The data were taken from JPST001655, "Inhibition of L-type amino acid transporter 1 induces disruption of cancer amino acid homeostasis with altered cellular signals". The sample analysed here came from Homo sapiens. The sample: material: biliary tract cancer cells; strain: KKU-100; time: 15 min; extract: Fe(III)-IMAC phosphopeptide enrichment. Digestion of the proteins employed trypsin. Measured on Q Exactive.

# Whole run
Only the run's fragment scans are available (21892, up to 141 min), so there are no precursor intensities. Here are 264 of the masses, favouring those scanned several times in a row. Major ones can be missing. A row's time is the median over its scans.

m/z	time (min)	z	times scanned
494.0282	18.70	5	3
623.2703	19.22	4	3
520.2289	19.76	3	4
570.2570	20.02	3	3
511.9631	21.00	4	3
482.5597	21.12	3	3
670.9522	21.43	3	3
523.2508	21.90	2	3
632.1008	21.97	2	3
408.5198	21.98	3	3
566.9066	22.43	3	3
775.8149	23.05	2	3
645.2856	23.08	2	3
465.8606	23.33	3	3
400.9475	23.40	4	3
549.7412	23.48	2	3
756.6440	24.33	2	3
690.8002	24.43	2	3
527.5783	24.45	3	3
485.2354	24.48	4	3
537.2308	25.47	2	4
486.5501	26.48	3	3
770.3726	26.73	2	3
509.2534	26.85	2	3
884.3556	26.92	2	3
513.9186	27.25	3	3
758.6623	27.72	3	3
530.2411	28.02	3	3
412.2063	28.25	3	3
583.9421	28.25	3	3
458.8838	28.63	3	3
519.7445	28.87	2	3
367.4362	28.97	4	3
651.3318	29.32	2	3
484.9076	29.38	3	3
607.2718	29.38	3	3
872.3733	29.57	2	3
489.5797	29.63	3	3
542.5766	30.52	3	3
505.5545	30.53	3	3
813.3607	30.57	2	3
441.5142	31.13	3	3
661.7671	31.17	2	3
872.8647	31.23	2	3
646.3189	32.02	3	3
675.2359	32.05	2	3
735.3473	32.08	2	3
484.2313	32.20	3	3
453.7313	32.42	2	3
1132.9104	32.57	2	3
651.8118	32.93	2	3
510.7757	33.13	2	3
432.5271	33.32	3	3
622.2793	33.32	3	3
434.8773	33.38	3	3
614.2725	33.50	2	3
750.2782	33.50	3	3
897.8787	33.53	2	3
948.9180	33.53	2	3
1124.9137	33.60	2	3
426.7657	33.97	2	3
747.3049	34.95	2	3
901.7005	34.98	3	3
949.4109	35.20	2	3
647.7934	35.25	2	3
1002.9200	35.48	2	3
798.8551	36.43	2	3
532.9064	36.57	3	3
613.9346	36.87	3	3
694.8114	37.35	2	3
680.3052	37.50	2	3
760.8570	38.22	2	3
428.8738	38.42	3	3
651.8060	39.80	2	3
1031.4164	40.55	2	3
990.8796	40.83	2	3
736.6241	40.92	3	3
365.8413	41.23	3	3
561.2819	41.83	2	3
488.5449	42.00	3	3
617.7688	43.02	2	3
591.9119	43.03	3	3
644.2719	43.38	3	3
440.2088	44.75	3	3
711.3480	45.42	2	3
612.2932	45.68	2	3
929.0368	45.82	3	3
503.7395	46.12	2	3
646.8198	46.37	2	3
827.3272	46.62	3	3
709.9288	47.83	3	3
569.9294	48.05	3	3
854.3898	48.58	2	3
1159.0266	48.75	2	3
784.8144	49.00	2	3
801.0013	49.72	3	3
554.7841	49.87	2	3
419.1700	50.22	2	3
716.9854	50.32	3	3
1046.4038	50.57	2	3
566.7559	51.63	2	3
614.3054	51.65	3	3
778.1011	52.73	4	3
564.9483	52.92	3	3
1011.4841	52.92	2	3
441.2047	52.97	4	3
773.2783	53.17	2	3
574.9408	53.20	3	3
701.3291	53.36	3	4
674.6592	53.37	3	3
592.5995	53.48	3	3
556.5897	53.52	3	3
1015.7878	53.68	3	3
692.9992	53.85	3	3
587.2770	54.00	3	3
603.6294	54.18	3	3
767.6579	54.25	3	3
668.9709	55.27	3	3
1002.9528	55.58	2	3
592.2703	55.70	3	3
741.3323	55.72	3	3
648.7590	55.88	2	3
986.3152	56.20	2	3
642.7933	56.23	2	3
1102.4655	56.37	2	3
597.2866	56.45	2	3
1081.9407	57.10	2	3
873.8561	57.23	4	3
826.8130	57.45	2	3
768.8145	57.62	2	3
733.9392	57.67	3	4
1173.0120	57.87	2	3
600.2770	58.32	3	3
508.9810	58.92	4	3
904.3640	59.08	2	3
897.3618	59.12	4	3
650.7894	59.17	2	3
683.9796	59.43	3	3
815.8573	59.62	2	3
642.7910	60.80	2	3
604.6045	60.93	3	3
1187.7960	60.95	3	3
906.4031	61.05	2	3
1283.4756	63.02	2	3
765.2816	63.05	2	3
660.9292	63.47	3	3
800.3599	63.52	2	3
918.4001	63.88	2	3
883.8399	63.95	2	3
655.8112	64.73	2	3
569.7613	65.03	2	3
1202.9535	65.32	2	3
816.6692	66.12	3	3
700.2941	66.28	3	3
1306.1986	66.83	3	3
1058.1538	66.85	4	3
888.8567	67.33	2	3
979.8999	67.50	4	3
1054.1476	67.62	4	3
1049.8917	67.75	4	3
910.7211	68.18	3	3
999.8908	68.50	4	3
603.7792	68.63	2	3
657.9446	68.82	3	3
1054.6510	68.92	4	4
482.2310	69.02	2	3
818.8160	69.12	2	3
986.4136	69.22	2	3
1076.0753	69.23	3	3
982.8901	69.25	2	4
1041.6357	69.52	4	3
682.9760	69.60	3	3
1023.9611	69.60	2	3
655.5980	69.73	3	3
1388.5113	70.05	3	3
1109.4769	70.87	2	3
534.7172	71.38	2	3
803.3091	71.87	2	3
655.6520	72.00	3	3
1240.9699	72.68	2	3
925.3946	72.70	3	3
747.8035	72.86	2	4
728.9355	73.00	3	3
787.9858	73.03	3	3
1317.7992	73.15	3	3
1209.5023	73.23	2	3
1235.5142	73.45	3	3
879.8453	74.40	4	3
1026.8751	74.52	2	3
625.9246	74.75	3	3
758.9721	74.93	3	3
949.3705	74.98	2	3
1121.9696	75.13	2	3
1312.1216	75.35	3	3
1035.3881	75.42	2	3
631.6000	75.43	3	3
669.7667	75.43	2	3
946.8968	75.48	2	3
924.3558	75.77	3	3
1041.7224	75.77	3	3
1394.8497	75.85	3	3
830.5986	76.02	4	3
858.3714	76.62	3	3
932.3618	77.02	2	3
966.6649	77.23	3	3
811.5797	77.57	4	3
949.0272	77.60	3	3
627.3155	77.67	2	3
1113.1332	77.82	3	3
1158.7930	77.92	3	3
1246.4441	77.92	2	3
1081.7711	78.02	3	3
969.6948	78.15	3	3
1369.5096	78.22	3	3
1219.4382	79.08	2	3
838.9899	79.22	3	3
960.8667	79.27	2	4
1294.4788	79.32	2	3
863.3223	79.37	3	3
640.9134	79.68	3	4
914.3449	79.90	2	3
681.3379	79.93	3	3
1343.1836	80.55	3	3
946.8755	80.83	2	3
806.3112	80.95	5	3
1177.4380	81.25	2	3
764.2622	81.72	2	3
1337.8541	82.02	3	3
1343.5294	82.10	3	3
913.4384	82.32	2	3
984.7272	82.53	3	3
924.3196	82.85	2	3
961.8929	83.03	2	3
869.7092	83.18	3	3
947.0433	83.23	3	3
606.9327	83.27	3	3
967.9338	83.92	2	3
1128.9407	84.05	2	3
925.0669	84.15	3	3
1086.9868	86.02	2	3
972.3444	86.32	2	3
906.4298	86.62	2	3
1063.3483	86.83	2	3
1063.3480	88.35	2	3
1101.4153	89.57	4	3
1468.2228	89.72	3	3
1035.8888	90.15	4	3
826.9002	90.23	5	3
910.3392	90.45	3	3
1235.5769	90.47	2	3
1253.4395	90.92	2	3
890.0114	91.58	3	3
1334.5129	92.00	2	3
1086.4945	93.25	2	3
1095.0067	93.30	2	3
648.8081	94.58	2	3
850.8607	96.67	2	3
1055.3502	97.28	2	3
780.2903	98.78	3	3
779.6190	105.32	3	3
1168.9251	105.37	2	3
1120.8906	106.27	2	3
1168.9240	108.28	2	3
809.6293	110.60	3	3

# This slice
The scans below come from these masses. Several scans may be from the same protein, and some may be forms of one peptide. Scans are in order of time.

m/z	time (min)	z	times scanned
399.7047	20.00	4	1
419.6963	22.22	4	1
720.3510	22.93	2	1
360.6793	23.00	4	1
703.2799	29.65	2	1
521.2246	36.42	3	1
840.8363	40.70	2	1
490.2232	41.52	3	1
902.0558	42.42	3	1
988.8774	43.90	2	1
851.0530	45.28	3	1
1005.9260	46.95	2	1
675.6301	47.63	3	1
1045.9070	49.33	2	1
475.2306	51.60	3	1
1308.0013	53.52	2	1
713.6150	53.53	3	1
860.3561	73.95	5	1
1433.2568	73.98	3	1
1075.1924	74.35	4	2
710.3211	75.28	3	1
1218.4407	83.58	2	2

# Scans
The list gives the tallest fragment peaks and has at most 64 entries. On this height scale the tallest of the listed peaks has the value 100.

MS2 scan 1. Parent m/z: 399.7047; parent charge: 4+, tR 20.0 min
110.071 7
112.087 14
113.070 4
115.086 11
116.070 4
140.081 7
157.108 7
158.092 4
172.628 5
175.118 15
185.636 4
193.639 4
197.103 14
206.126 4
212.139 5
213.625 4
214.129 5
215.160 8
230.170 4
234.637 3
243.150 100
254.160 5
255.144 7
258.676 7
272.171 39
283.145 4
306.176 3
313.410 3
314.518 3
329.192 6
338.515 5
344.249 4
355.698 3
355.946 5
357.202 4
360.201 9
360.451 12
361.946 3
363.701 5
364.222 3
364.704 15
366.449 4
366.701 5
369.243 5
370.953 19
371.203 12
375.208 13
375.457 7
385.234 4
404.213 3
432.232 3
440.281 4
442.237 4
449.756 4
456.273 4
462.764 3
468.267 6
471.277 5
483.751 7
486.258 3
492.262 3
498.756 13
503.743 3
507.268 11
Explained peaks:
ion	m/z
y(1)	175.12
y(2)	272.17
y(4)^2	243.15
b(1)^2	193.64
y(1)-H2O	157.11
y(1)-NH3	158.09
y(2)-H2O	254.16
y(2)-NH3	255.14
y(3)-NH3^2	206.13
y(4)-NH3	468.27
y(4)-NH3^2	234.64
b(2)-NH3	440.28
b(5)-H3PO4^2	385.23
b(6)-H3PO4^2	449.76
b(7)-H3PO4^2	507.27
precursor-H3PO4^4	375.21
GR internal	214.13
immonium R-NH3	112.09
cleaved tag	230.17
precursor-H3PO4^4+i	375.46
Possible identities:
1. [TMT6plex]-RAS[Phospho]SREDGRPR (confidence 50%)
2. [TMT6plex]-RASS[Phospho]REDGRPR (confidence 50%)
Protein: A-kinase anchor protein 17A (AKAP17A, Q02040)

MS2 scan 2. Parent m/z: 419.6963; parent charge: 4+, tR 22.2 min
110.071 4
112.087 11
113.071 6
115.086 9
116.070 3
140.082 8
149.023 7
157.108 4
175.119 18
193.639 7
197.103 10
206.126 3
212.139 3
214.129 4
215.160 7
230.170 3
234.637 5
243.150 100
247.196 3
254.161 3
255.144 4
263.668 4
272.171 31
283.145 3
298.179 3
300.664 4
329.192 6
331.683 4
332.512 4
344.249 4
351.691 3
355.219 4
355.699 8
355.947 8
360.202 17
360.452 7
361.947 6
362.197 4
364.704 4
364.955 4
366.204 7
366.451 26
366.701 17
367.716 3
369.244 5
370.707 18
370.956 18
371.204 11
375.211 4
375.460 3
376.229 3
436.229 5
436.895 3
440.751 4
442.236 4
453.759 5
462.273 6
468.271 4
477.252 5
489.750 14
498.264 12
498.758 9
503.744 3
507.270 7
Explained peaks:
ion	m/z
y(1)	175.12
y(2)	272.17
y(4)^2	243.15
y(5)^2	300.66
b(1)^2	193.64
y(1)-H2O	157.11
y(2)-H2O	254.16
y(2)-NH3	255.14
y(3)-NH3^2	206.13
y(4)-NH3	468.27
y(4)-NH3^2	234.64
b(3)-H3PO4^2	263.67
immonium R-NH3	112.09
cleaved tag	230.17
Possible identities:
1. [TMT6plex]-RAS[Phospho]S[Phospho]REDGRPR (confidence 99%)
Protein: A-kinase anchor protein 17A (AKAP17A, Q02040)

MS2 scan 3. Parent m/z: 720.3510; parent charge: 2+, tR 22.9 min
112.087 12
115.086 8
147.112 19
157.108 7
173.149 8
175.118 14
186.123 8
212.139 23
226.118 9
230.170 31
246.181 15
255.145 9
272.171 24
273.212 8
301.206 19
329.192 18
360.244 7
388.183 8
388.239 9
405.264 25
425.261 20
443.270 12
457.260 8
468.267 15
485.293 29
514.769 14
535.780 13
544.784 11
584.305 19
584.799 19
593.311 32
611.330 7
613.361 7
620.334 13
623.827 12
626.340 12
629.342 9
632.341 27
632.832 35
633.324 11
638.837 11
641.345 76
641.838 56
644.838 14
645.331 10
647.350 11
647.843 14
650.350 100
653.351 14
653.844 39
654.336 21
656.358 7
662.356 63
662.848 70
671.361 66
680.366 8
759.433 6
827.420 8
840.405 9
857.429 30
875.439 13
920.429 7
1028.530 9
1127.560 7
Explained peaks:
ion	m/z
y(1)	175.12
y(2)	272.17
y(4)	485.29
b(1)	301.21
b(2)	388.24
y(1)-H2O	157.11
y(2)-NH3	255.15
y(4)-NH3	468.27
b(3)-H3PO4	457.26
b(4)-H3PO4	613.36
b(6)-H3PO4	857.43
b(8)-H3PO4^2	535.78
b(9)-H3PO4^2	584.31
a(1)	273.21
a(2)	360.24
precursor-H3PO4^2	671.36
immonium R-NH3	112.09
cleaved tag	230.17
Possible identities:
1. [TMT6plex]-ASS[Phospho]REDGRPR (confidence 95%)
2. [TMT6plex]-AS[Phospho]SREDGRPR (confidence 5%)
Protein: A-kinase anchor protein 17A (AKAP17A, Q02040)

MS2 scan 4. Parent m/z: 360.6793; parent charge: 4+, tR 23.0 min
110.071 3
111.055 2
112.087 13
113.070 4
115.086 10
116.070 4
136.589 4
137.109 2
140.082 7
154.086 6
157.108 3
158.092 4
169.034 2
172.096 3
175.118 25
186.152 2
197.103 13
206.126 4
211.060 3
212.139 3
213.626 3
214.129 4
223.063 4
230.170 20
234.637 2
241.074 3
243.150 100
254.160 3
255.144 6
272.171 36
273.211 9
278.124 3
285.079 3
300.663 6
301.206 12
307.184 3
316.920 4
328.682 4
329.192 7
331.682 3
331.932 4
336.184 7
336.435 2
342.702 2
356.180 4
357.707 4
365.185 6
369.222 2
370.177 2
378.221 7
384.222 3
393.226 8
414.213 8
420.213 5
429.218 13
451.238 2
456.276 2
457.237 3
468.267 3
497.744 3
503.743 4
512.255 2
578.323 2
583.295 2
Same neutral mass as scan 3, at another charge and at about the same time. Shared peaks include scan 3's b(1), y(1) and y(2).
Explained peaks:
ion	m/z
y(1)	175.12
y(2)	272.17
y(2)^2	136.59
y(4)^2	243.15
y(5)^2	300.66
y(6)^2	365.19
b(1)	301.21
y(1)-H2O	157.11
y(1)-NH3	158.09
y(2)-H2O	254.16
y(2)-NH3	255.14
y(3)-NH3^2	206.13
y(4)-NH3	468.27
y(4)-NH3^2	234.64
y(5)-NH3	583.30
b(4)-H3PO4^2	307.18
b(6)-H3PO4^2	429.22
a(1)	273.21
precursor-H3PO4^4	336.18
GR internal	214.13
immonium R-NH3	112.09
cleaved tag	230.17
precursor-H3PO4^4+i	336.44
Possible identities:
1. [TMT6plex]-ASS[Phospho]REDGRPR (confidence 50%)
2. [TMT6plex]-AS[Phospho]SREDGRPR (confidence 45%)
Protein: A-kinase anchor protein 17A (AKAP17A, Q02040)

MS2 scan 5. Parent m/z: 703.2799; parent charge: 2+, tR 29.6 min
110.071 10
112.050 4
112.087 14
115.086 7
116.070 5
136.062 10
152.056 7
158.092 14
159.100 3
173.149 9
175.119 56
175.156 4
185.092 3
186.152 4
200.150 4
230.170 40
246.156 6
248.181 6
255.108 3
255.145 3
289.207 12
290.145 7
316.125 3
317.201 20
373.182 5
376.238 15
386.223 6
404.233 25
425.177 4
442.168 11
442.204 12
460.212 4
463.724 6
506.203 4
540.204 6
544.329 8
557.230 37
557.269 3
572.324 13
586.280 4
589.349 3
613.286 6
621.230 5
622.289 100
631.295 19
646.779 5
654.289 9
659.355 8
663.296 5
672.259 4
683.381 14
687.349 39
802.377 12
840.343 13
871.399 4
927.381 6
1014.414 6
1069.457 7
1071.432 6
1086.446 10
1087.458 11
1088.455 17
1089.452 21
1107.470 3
Explained peaks:
ion	m/z
y(1)	175.12
y(2)	290.15
b(1)	317.20
b(2)	404.23
b(4)	572.32
b(5)	687.35
b(6)	802.38
y(1)-NH3	158.09
y(3)-CH4SO	373.18
y(4)-H3PO4	506.20
y(5)-H3PO4	621.23
b(2)-H2O	386.22
b(7)-H3PO4	871.40
a(1)	289.21
a(2)	376.24
a(4)	544.33
a(5)	659.36
precursor-H3PO4^2	654.29
immonium R-NH3	112.09
cleaved tag	230.17
Possible identities:
1. [TMT6plex]-SSPADDS[Phospho]M[Oxidation]DR (confidence 99%)
Protein: Hsp70-binding protein 1 (HSPBP1, Q9NZL4)

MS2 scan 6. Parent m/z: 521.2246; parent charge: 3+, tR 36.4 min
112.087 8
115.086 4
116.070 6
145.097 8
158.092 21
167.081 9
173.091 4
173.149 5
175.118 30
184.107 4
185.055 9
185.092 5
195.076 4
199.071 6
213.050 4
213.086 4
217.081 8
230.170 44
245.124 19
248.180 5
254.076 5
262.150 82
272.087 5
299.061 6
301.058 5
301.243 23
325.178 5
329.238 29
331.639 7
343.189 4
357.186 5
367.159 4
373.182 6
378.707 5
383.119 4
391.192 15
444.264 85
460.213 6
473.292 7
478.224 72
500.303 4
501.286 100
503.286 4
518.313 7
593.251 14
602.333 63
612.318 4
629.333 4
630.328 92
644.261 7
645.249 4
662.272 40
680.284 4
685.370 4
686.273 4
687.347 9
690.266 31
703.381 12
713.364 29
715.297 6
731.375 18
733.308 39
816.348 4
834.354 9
Explained peaks:
ion	m/z
y(1)	175.12
y(2)	262.15
y(3)	391.19
y(4)	478.22
y(5)	593.25
b(1)	329.24
b(2)	444.26
b(3)	501.29
b(4)	630.33
b(5)	731.38
y(1)-NH3	158.09
y(2)-NH3	245.12
y(3)-H2O	373.18
y(4)-H2O	460.21
y(6)-H3PO4	662.27
y(6)-H3PO4^2	331.64
y(7)-H3PO4	733.31
y(7)-H3PO4^2	367.16
y(8)-H3PO4	834.35
b(4)-H2O	612.32
b(5)-H2O	713.36
a(1)	301.24
a(3)	473.29
a(4)	602.33
a(5)	703.38
TA-CO internal	145.10
TA internal	173.09
SE-H2O internal	199.07
SE internal	217.08
immonium R-NH3	112.09
cleaved tag	230.17
Possible identities:
1. [TMT6plex]-VDGETAS[Phospho]DSESR (confidence 99%)
Protein: Phosphatidate cytidylyltransferase 2 (CDS2, O95674)

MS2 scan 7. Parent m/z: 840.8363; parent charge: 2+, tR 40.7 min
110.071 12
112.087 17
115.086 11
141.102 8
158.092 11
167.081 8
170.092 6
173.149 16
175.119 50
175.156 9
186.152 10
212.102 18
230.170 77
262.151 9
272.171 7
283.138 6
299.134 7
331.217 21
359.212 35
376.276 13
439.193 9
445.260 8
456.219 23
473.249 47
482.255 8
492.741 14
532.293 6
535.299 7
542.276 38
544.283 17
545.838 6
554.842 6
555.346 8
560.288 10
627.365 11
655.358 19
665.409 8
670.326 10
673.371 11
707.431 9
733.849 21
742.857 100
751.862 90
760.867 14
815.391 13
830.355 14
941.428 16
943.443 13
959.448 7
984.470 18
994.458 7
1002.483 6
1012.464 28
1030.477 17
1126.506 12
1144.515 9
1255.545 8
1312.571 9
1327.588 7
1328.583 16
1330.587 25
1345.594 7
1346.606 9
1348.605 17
Explained peaks:
ion	m/z
y(1)	175.12
y(2)	262.15
y(5)	544.28
b(1)	359.21
y(1)-NH3	158.09
y(4)-NH3	456.22
y(7)-H3PO4	670.33
y(8)-H3PO4	830.36
y(9)-H3PO4	943.44
b(3)-H3PO4	542.28
b(4)-H3PO4	655.36
b(5)-H3PO4	815.39
a(1)	331.22
a(2)	445.26
APN internal	283.14
PNS internal	299.13
immonium R-NH3	112.09
cleaved tag	230.17
Possible identities:
1. [TMT6plex]-ENS[Phospho]LC[Carbamidomethyl]GS[Phospho]APNSR (confidence 99%)
Protein: DNA excision repair protein ERCC-6-like (ERCC6L, Q2NKX8)

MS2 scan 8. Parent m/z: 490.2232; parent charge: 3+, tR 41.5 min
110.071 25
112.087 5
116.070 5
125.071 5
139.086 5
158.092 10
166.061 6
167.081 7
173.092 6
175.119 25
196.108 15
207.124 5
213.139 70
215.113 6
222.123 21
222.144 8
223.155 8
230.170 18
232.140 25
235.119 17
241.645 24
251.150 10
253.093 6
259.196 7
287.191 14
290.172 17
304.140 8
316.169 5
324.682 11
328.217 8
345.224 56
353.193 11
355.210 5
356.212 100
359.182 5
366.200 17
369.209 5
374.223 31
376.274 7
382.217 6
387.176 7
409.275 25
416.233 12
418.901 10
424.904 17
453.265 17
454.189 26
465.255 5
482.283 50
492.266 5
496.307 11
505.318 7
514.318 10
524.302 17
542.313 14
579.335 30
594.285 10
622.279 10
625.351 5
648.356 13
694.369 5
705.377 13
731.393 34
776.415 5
Explained peaks:
ion	m/z
y(1)	175.12
y(2)	232.14
y(3)	345.22
y(4)	482.28
y(4)^2	241.65
y(5)	579.34
y(5)^2	290.17
b(1)	287.19
b(2)	454.19
b(4)	622.28
y(1)-NH3	158.09
y(2)-NH3	215.11
y(4)-NH3	465.26
y(6)-H3PO4	648.36
y(6)-H3PO4^2	324.68
b(2)-H3PO4	356.21
b(3)-H3PO4	453.27
b(4)-H3PO4	524.30
b(5)-H3PO4	625.35
a(1)	259.20
a(4)	594.29
AT internal	173.09
PH-CO internal	207.12
HL-CO internal	223.16
PH internal	235.12
HL internal	251.15
immonium H	110.07
immonium R-NH3	112.09
cleaved tag	230.17
Possible identities:
1. [TMT6plex]-GS[Phospho]PATS[Phospho]PHLGR (confidence 98%)
Protein: Ras and Rab interactor 1 (RIN1, Q13671)

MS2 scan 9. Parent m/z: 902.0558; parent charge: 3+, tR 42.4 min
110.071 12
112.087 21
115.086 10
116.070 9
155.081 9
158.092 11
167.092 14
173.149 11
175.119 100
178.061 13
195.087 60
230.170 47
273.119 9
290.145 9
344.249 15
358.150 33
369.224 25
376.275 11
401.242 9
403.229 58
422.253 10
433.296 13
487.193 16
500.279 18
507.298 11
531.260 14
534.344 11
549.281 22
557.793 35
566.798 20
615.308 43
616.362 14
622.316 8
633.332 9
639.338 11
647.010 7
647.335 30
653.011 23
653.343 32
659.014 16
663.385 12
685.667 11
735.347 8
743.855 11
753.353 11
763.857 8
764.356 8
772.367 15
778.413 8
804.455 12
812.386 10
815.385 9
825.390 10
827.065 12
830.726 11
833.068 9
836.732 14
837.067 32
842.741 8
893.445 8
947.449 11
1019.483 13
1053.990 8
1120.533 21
Explained peaks:
ion	m/z
y(1)	175.12
y(2)	290.15
y(3)	403.23
y(5)	615.31
b(3)	616.36
b(5)^2	422.25
y(1)-NH3	158.09
y(2)-NH3	273.12
b(7)-H3PO4^2	500.28
b(8)-H3PO4^2	557.79
b(9)-H3PO4^2	622.32
b(11)-H3PO4^2	743.86
b(12)-H3PO4^2	772.37
immonium R-NH3	112.09
cleaved tag	230.17
Possible identities:
1. [TMT6plex]-RTEARSS[Phospho]DEENGPPSS[Phospho]PDLDR (confidence 65%)
2. [TMT6plex]-RTEARS[Phospho]SDEENGPPSS[Phospho]PDLDR (confidence 25%)
3. [TMT6plex]-RTEARSS[Phospho]DEENGPPS[Phospho]SPDLDR (confidence 5%)
Protein: Proline-rich AKT1 substrate 1 (AKT1S1, Q96B36)

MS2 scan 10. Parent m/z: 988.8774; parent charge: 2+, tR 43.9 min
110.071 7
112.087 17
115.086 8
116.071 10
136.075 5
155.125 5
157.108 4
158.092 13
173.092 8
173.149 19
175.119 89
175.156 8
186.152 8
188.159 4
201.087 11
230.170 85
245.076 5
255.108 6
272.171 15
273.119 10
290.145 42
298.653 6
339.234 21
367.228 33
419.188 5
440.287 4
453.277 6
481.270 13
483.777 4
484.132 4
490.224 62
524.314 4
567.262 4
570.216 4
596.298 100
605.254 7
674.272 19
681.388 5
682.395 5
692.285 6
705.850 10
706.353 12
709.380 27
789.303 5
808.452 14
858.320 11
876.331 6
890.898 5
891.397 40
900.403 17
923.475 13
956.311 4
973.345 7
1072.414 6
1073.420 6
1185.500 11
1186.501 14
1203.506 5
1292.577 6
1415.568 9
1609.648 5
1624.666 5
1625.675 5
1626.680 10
Explained peaks:
ion	m/z
y(1)	175.12
y(2)	290.15
y(3)	419.19
y(4)	490.22
y(5)	605.25
b(1)	367.23
b(2)	481.27
b(3)	596.30
b(4)	709.38
b(5)	808.45
b(6)	923.48
y(1)-H2O	157.11
y(1)-NH3	158.09
y(2)-NH3	273.12
y(6)-H3PO4	674.27
y(7)-H3PO4	789.30
a(1)	339.23
a(2)	453.28
a(4)	681.39
AE-CO internal	173.09
AE internal	201.09
ED internal	245.08
immonium H	110.07
immonium R-NH3	112.09
cleaved tag	230.17
Possible identities:
1. [TMT6plex]-HNDIVDS[Phospho]DS[Phospho]DAEDR (confidence 99%)
Protein: Nucleolar protein 14 (NOP14, P78316)

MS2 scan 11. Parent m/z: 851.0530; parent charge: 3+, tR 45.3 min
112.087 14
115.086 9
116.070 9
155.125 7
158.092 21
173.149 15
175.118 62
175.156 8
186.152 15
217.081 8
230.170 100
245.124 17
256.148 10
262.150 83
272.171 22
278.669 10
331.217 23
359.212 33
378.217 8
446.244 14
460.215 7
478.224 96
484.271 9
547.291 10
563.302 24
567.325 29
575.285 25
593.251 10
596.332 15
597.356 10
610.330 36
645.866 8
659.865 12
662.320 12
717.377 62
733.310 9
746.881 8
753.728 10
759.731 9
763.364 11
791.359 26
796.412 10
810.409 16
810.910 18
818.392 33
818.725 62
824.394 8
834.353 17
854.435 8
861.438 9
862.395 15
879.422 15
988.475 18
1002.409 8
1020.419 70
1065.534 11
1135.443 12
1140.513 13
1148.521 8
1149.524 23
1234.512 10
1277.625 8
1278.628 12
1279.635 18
Relative to scan 6, this peptide measures about 989.49 Da heavier. Shared peaks include that scan's y(1), y(2), y(4) and y(5).
Explained peaks:
ion	m/z
y(1)	175.12
y(2)	262.15
y(4)	478.22
y(5)	593.25
b(1)	359.21
b(2)	446.24
b(3)	575.29
b(4)	662.32
b(5)	791.36
b(6)	862.40
b(7)^2	610.33
b(8)^2	659.87
b(9)^2	717.38
b(11)^2	810.41
y(1)-NH3	158.09
y(2)-NH3	245.12
y(4)-H2O	460.22
y(7)-H3PO4	733.31
y(8)-H3PO4	834.35
y(10)-H3PO4	1020.42
y(11)-H3PO4	1135.44
y(12)-H3PO4	1234.51
b(15)-H3PO4^2	988.48
a(1)	331.22
a(3)	547.29
a(5)	763.36
precursor-H3PO4^3	818.39
SE internal	217.08
immonium R-NH3	112.09
cleaved tag	230.17
b(11)^2+i	810.91
precursor-H3PO4^3+i	818.73
Possible identities:
1. [TMT6plex]-ESESEAK[TMT6plex]VDGETAS[Phospho]DSESR (confidence 90%)
2. [TMT6plex]-ESESEAK[TMT6plex]VDGET[Phospho]ASDSESR (confidence 10%)
Protein: Phosphatidate cytidylyltransferase 2 (CDS2, O95674)

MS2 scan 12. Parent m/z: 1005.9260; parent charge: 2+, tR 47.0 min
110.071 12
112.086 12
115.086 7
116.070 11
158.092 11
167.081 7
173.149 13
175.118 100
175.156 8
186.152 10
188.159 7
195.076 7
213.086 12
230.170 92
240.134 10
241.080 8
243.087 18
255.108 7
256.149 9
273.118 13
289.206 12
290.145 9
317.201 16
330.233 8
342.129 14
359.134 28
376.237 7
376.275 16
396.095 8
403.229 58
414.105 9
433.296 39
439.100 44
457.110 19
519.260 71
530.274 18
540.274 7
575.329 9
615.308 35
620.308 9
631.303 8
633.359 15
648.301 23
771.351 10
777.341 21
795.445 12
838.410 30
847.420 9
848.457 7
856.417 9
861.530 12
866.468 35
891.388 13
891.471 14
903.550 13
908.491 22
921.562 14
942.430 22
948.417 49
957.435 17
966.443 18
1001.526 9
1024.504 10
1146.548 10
Explained peaks:
ion	m/z
y(1)	175.12
y(2)	290.15
y(3)	403.23
y(5)	615.31
b(1)	317.20
b(3)	519.26
b(4)	648.30
b(5)	777.34
b(6)	891.39
b(7)	948.42
y(1)-NH3	158.09
y(2)-NH3	273.12
a(1)	289.21
a(2)	376.24
a(4)	620.31
immonium R-NH3	112.09
cleaved tag	230.17
Possible identities:
1. [TMT6plex]-SSDEENGPPSS[Phospho]PDLDR (confidence 85%)
2. [TMT6plex]-SSDEENGPPS[Phospho]SPDLDR (confidence 15%)
Protein: Proline-rich AKT1 substrate 1 (AKT1S1, Q96B36)

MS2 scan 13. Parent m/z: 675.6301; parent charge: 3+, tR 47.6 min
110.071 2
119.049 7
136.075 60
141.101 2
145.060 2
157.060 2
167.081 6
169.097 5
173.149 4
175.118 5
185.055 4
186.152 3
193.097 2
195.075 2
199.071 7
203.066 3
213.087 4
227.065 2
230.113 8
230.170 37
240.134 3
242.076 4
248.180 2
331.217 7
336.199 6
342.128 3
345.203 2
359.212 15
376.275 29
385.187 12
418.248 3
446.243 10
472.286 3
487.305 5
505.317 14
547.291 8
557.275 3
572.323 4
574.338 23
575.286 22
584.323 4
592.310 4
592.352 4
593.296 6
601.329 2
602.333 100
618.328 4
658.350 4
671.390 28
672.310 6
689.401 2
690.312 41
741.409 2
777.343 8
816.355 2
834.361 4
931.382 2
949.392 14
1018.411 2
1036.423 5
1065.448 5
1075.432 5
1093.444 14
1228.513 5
Explained peaks:
ion	m/z
y(1)	376.28
y(2)	505.32
y(3)	592.35
y(4)	689.40
y(4)^2	345.20
b(1)	359.21
b(2)	446.24
b(3)	575.29
b(4)	690.31
y(2)-H2O	487.31
y(3)-H2O	574.34
y(4)-H2O	671.39
y(4)-H2O^2	336.20
b(3)-H2O	557.28
b(6)-H3PO4	816.36
b(7)-H3PO4	931.38
b(8)-H3PO4	1018.41
b(9)-H3PO4	1075.43
a(1)	331.22
a(2)	418.25
a(3)	547.29
SG internal	145.06
DS-H2O internal	185.06
DS internal	203.07
immonium Y	136.08
cleaved tag	230.17
Possible identities:
1. [TMT6plex]-ESEN[Deamidated]S[Phospho]GDSGYPSEK[TMT6plex] (confidence 75%)
Protein: Eukaryotic elongation factor 2 kinase (EEF2K, O00418), if the peptide is right

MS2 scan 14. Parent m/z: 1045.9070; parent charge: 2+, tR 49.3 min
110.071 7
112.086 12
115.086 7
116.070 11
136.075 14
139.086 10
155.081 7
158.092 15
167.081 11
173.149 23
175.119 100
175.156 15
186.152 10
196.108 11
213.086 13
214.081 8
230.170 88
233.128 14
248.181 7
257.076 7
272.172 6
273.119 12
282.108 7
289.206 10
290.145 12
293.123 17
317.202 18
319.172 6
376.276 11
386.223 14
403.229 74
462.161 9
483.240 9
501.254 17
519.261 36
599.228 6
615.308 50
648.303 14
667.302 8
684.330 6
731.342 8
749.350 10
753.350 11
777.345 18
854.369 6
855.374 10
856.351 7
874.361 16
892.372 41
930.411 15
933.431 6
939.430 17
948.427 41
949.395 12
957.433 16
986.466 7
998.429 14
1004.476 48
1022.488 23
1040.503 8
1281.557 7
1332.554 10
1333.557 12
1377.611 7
Against scan 12, the neutral mass is about 79.96 Da heavier. Shared peaks include that scan's b(1), b(3), b(4), b(5), y(1), y(2), y(3) and y(5).
Explained peaks:
ion	m/z
y(1)	175.12
y(2)	290.15
y(3)	403.23
y(5)	615.31
b(1)	317.20
b(3)	519.26
b(4)	648.30
b(5)	777.35
y(1)-NH3	158.09
y(2)-NH3	273.12
y(6)-H3PO4	684.33
b(2)-H2O	386.22
b(3)-H2O	501.25
b(6)-NH3	874.36
a(1)	289.21
a(5)	749.35
GP internal	155.08
PD internal	213.09
immonium R-NH3	112.09
cleaved tag	230.17
Possible identities:
1. [TMT6plex]-SSDEENGPPS[Phospho]S[Phospho]PDLDR (confidence 99%)
Protein: Proline-rich AKT1 substrate 1 (AKT1S1, Q96B36)

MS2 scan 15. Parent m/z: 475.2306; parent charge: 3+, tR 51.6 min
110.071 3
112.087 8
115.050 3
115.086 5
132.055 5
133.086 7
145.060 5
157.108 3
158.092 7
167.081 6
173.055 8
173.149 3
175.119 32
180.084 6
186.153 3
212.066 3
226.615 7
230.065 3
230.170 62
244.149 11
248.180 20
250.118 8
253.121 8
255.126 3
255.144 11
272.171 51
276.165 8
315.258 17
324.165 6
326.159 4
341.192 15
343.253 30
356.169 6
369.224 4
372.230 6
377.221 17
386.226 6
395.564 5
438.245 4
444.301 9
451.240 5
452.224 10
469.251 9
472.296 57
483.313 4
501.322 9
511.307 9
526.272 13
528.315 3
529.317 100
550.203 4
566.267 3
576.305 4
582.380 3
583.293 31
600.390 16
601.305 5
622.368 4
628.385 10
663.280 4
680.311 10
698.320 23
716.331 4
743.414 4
Explained peaks:
ion	m/z
y(1)	175.12
y(2)	272.17
b(1)	343.25
b(2)	472.30
b(3)	529.32
b(4)	628.39
b(5)	743.41
y(1)-H2O	157.11
y(1)-NH3	158.09
y(2)-NH3	255.14
y(3)-H3PO4	341.19
y(4)-H3PO4	469.25
y(4)-NH3	550.20
y(5)-H3PO4	526.27
y(6)-H3PO4	583.29
y(7)-H3PO4	698.32
b(3)-H2O	511.31
a(1)	315.26
a(2)	444.30
a(3)	501.32
a(4)	600.39
GG internal	115.05
DG-CO internal	145.06
DG internal	173.06
immonium R-NH3	112.09
cleaved tag	230.17
Possible identities:
1. [TMT6plex]-LEGVDGGQS[Phospho]PR (confidence 99%)
Protein: Eukaryotic elongation factor 2 kinase (EEF2K, O00418)

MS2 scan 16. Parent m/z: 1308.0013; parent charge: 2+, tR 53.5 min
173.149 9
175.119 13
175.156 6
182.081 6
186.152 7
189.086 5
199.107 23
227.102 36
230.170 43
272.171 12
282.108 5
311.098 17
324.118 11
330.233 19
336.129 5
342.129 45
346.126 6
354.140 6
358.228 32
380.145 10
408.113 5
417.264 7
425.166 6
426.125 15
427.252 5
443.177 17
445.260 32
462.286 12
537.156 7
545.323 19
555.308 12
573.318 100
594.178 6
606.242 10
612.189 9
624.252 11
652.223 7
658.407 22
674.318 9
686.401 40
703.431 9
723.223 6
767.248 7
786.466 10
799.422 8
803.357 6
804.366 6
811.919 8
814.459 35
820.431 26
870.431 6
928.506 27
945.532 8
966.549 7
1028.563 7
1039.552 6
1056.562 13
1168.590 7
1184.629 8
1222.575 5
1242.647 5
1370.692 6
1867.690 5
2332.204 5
Explained peaks:
ion	m/z
y(1)	182.08
y(5)	624.25
b(1)	358.23
b(2)	445.26
b(3)	573.32
b(4)	686.40
b(5)	814.46
b(6)	928.51
b(7)	1056.56
b(8)	1184.63
b(10)	1370.69
y(3)-H2O	380.15
y(5)-H2O	606.24
b(2)-H2O	427.25
b(3)-H2O	555.31
a(1)	330.23
a(2)	417.26
a(3)	545.32
a(4)	658.41
a(5)	786.47
a(7)	1028.56
PE-CO internal	199.11
PE internal	227.10
DPE-H2O internal	324.12
DPE internal	342.13
EDT internal	346.13
PEDT internal	443.18
cleaved tag	230.17
Possible identities:
1. [TMT6plex]-QSQIQNQQGEDS[Phospho]GS[Phospho]DPEDTY (confidence 85%)
2. [TMT6plex]-QSQIQNQQGEDS[Phospho]GSDPEDT[Phospho]Y (confidence 5%)
3. [TMT6plex]-QSQIQNQQGEDSGS[Phospho]DPEDT[Phospho]Y (confidence 5%)
Protein: DNA ligase 1 (LIG1, P18858)

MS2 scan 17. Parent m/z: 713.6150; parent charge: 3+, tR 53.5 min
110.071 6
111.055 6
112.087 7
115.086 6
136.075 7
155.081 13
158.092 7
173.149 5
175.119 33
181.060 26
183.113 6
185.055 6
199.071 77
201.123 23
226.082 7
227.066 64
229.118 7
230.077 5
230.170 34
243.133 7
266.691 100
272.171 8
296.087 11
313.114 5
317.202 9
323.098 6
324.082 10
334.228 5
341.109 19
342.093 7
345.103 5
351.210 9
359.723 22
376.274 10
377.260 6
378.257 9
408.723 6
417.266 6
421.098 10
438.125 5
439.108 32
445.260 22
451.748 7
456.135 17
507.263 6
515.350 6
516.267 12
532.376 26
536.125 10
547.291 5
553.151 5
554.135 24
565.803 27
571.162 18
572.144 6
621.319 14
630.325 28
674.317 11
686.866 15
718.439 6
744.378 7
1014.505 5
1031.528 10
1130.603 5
Explained peaks:
ion	m/z
y(1)	175.12
y(2)	532.38
y(2)^2	266.69
y(4)	718.44
y(4)^2	359.72
y(1)-NH3	158.09
y(2)-NH3	515.35
y(4)-NH3^2	351.21
y(5)-NH3^2	408.72
y(6)-H3PO4^2	451.75
y(7)-H3PO4	1031.53
y(7)-H3PO4^2	516.27
y(8)-H3PO4	1130.60
y(8)-H3PO4^2	565.80
y(9)-H3PO4^2	630.33
y(10)-H3PO4^2	686.87
y(11)-H3PO4^2	744.38
b(2)-H3PO4	227.07
b(3)-H3PO4	341.11
b(4)-H3PO4	456.14
b(5)-H3PO4	571.16
DI-CO internal	201.12
DI internal	229.12
DN internal	230.08
IE internal	243.13
DND internal	345.10
immonium R-NH3	112.09
cleaved tag	230.17
Possible identities:
1. [Acetyl]-S[Phospho]DNDDIEVES[Phospho]DADK[TMT6plex]R (confidence 99%)
Protein: Isoform 2 of Protein max (MAX, P61244-2)

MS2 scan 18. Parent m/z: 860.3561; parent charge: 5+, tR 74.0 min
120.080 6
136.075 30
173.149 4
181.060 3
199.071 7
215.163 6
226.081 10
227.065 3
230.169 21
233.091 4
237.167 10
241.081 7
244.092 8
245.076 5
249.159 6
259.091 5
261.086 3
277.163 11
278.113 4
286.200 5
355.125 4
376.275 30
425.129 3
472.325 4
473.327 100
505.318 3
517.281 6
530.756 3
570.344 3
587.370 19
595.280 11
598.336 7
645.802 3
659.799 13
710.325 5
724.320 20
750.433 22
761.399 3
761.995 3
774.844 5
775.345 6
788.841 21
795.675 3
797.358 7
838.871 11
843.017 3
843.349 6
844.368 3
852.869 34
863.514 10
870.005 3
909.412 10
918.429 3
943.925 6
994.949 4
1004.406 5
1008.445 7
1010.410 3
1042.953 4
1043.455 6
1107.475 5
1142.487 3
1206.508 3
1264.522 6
Explained peaks:
ion	m/z
y(1)	376.28
y(2)	473.33
y(2)^2	237.17
y(3)	587.37
y(4)	750.43
y(5)	863.51
b(3)	517.28
b(7)^2	530.76
b(8)^2	595.28
b(9)^2	659.80
b(10)^2	724.32
b(11)^2	788.84
b(12)^2	852.87
b(13)^2	909.41
y(3)-NH3	570.34
b(14)-H3PO4^2	943.93
b(15)-H3PO4^2	1008.45
EN-H2O internal	226.08
ED-H2O internal	227.07
EE-H2O internal	241.08
EN internal	244.09
ED internal	245.08
EE internal	259.09
YN internal	278.11
immonium Y	136.08
cleaved tag	230.17
Possible identities:
1. [TMT6plex]-TGEEREEEEEEQIS[Phospho]ES[Phospho]ES[Phospho]EDEENEIIYNPK[TMT6plex] (confidence 98%)
Protein: Splicing factor 3A subunit 3 (SF3A3, Q12874)

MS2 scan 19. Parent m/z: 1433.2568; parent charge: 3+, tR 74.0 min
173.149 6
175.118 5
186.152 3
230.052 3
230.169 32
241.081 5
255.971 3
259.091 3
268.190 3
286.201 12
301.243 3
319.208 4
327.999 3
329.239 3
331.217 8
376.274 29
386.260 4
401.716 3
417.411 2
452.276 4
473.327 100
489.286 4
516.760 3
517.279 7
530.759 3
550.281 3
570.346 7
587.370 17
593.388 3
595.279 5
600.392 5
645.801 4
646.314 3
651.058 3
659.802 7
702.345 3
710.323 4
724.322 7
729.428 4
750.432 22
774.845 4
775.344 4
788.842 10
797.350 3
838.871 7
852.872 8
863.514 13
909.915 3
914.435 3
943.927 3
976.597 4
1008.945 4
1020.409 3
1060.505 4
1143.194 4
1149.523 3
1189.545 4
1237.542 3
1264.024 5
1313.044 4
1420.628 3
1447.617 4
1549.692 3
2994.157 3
The same neutral mass as scan 18, at another charge and at about the same time. Shared peaks include that scan's b(10)^2, b(11)^2, b(12)^2, y(1), y(2), y(3), y(4) and y(5).
Explained peaks:
ion	m/z
y(1)	376.27
y(2)	473.33
y(3)	587.37
y(4)	750.43
y(5)	863.51
y(6)	976.60
b(1)	331.22
b(3)	517.28
b(4)	646.31
b(5)^2	401.72
b(7)	1060.51
b(7)^2	530.76
b(8)	1189.55
b(8)^2	595.28
b(9)^2	659.80
b(10)	1447.62
b(10)^2	724.32
b(11)^2	788.84
b(12)^2	852.87
y(3)-NH3	570.35
b(6)-NH3	914.44
b(14)-H3PO4^2	943.93
a(3)	489.29
EE-H2O internal	241.08
EE internal	259.09
cleaved tag	230.17
Possible identities:
1. [TMT6plex]-TGEEREEEEEEQIS[Phospho]ES[Phospho]ES[Phospho]EDEENEIIYNPK[TMT6plex] (confidence 95%)
Protein: Splicing factor 3A subunit 3 (SF3A3, Q12874)

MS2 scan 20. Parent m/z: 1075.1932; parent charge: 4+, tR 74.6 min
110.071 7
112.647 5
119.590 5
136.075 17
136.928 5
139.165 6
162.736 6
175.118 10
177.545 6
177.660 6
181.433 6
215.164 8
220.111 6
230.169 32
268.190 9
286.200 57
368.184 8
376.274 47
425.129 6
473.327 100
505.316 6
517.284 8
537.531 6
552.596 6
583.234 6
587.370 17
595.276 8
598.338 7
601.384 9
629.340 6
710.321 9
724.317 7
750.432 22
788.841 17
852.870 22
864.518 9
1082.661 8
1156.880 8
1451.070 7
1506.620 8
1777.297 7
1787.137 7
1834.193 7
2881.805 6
Same neutral mass as scan 18, at another charge. Shared peaks include scan 18's b(8)^2, b(10)^2, b(11)^2, b(12)^2, y(1), y(2), y(3) and y(4).
Explained peaks:
ion	m/z
y(1)	376.27
y(2)	473.33
y(3)	587.37
y(4)	750.43
b(3)	517.28
b(8)^2	595.28
b(10)^2	724.32
b(11)^2	788.84
b(12)^2	852.87
immonium Y	136.08
cleaved tag	230.17
Possible identities:
1. [TMT6plex]-TGEEREEEEEEQIS[Phospho]ES[Phospho]ES[Phospho]EDEENEIIYNPK[TMT6plex] (confidence 55%)
Protein: Splicing factor 3A subunit 3 (SF3A3, Q12874), if the peptide is right

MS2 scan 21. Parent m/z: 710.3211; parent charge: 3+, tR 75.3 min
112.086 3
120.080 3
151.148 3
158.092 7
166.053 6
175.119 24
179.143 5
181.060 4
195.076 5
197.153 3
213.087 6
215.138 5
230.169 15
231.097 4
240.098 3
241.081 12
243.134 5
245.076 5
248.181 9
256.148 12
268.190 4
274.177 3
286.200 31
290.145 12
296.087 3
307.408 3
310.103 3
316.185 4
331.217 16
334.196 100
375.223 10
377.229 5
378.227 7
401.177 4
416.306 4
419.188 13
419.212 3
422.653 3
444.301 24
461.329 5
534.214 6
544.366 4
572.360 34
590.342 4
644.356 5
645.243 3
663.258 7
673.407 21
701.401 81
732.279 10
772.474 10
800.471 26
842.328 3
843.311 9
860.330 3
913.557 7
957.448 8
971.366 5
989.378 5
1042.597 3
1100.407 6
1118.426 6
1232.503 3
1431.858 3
Explained peaks:
ion	m/z
y(1)	175.12
y(2)	290.15
y(3)	419.19
y(4)	534.21
y(5)	663.26
b(1)	331.22
b(2)	444.30
b(3)	572.36
b(4)	701.40
b(5)	800.47
b(6)	913.56
b(7)	1042.60
y(1)-NH3	158.09
y(3)-H2O	401.18
y(5)-H2O	645.24
y(6)-H3PO4	732.28
y(7)-H3PO4	860.33
y(8)-H3PO4	989.38
y(9)-H3PO4	1118.43
a(2)	416.31
a(3)	544.37
a(4)	673.41
a(5)	772.47
LE-CO internal	215.14
LE internal	243.13
ED internal	245.08
immonium R-NH3	112.09
cleaved tag	230.17
Possible identities:
1. [TMT6plex]-TIQEVLEEQS[Phospho]EDEDR (confidence 99%)
Protein: DNA ligase 1 (LIG1, P18858)

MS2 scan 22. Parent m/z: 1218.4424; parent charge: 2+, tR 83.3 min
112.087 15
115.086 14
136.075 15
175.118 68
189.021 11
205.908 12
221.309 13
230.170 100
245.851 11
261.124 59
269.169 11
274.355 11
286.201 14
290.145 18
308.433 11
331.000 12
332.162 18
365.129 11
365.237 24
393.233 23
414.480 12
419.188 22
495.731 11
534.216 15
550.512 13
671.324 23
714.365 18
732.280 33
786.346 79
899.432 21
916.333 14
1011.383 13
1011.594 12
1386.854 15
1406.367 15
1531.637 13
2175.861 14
Explained peaks:
ion	m/z
y(1)	175.12
y(2)	290.15
y(3)	419.19
y(4)	534.22
b(1)	393.23
b(3)	671.32
b(4)	786.35
b(5)	899.43
y(6)-H3PO4	732.28
a(1)	365.24
immonium R-NH3	112.09
immonium Y	136.08
cleaved tag	230.17
Possible identities:
1. [TMT6plex]-YYDDIYFDS[Phospho]DS[Phospho]EDEDR (confidence 55%)
2. [TMT6plex]-YYDDIY[Phospho]FDSDS[Phospho]EDEDR (confidence 40%)
Protein: E2F-associated phosphoprotein (EAPP, Q56P03)

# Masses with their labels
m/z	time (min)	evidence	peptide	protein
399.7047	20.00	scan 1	[TMT6plex]-RAS[Phospho]SREDGRPR (site uncertain)	AKAP17A
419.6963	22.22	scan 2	[TMT6plex]-RAS[Phospho]S[Phospho]REDGRPR	AKAP17A
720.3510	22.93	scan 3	[TMT6plex]-ASS[Phospho]REDGRPR (site uncertain)	AKAP17A
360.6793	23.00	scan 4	[TMT6plex]-ASS[Phospho]REDGRPR (site uncertain)	AKAP17A
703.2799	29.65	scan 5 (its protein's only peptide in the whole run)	[TMT6plex]-SSPADDS[Phospho]M[Oxidation]DR	HSPBP1 (rests on one peptide)
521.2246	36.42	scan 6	[TMT6plex]-VDGETAS[Phospho]DSESR	CDS2
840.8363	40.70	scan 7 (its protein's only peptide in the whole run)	[TMT6plex]-ENS[Phospho]LC[Carbamidomethyl]GS[Phospho]APNSR	ERCC6L (rests on one peptide)
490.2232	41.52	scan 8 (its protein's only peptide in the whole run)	[TMT6plex]-GS[Phospho]PATS[Phospho]PHLGR	RIN1 (rests on one peptide)
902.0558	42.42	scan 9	[TMT6plex]-RTEARSS[Phospho]DEENGPPSS[Phospho]PDLDR (site uncertain)	AKT1S1
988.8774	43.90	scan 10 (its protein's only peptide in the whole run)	[TMT6plex]-HNDIVDS[Phospho]DS[Phospho]DAEDR	NOP14 (rests on one peptide)
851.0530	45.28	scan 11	[TMT6plex]-ESESEAK[TMT6plex]VDGETAS[Phospho]DSESR (site uncertain)	CDS2
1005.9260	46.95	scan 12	[TMT6plex]-SSDEENGPPSS[Phospho]PDLDR (site uncertain)	AKT1S1
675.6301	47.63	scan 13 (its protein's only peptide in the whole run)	[TMT6plex]-ESEN[Deamidated]S[Phospho]GDSGYPSEK[TMT6plex] (uncertain)	EEF2K, if the peptide is right (rests on one peptide)
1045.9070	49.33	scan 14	[TMT6plex]-SSDEENGPPS[Phospho]S[Phospho]PDLDR	AKT1S1
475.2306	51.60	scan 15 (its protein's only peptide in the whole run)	[TMT6plex]-LEGVDGGQS[Phospho]PR	EEF2K (rests on one peptide)
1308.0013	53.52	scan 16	[TMT6plex]-QSQIQNQQGEDS[Phospho]GS[Phospho]DPEDTY (site uncertain)	LIG1
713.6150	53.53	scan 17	[Acetyl]-S[Phospho]DNDDIEVES[Phospho]DADK[TMT6plex]R	MAX
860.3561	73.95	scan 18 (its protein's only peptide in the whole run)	[TMT6plex]-TGEEREEEEEEQIS[Phospho]ES[Phospho]ES[Phospho]EDEENEIIYNPK[TMT6plex]	SF3A3 (rests on one peptide)
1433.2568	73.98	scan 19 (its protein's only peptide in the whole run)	[TMT6plex]-TGEEREEEEEEQIS[Phospho]ES[Phospho]ES[Phospho]EDEENEIIYNPK[TMT6plex]	SF3A3 (rests on one peptide)
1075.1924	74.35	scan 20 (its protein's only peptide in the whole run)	[TMT6plex]-TGEEREEEEEEQIS[Phospho]ES[Phospho]ES[Phospho]EDEENEIIYNPK[TMT6plex] (uncertain)	SF3A3, if the peptide is right (rests on one peptide)
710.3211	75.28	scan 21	[TMT6plex]-TIQEVLEEQS[Phospho]EDEDR	LIG1
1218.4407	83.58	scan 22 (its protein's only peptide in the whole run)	[TMT6plex]-YYDDIYFDS[Phospho]DS[Phospho]EDEDR (site uncertain)	EAPP (rests on one peptide)

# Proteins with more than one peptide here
- Scans 1, 2, 3 and 4: 2 peptides of A-kinase anchor protein 17A (AKAP17A, Q02040). These scans cover residues 608-618 of its 695 residues.
- Scans 6 and 11: 2 peptides of Phosphatidate cytidylyltransferase 2 (CDS2, O95674). These scans cover residues 20-38 of its 445 residues.
- Scans 9, 12 and 14: 2 peptides of Proline-rich AKT1 substrate 1 (AKT1S1, Q96B36). These scans cover residues 197-217 of its 256 residues.
- Scans 16 and 21: 2 peptides of DNA ligase 1 (LIG1, P18858). These scans cover residues 132-146 and 900-919 of its 919 residues.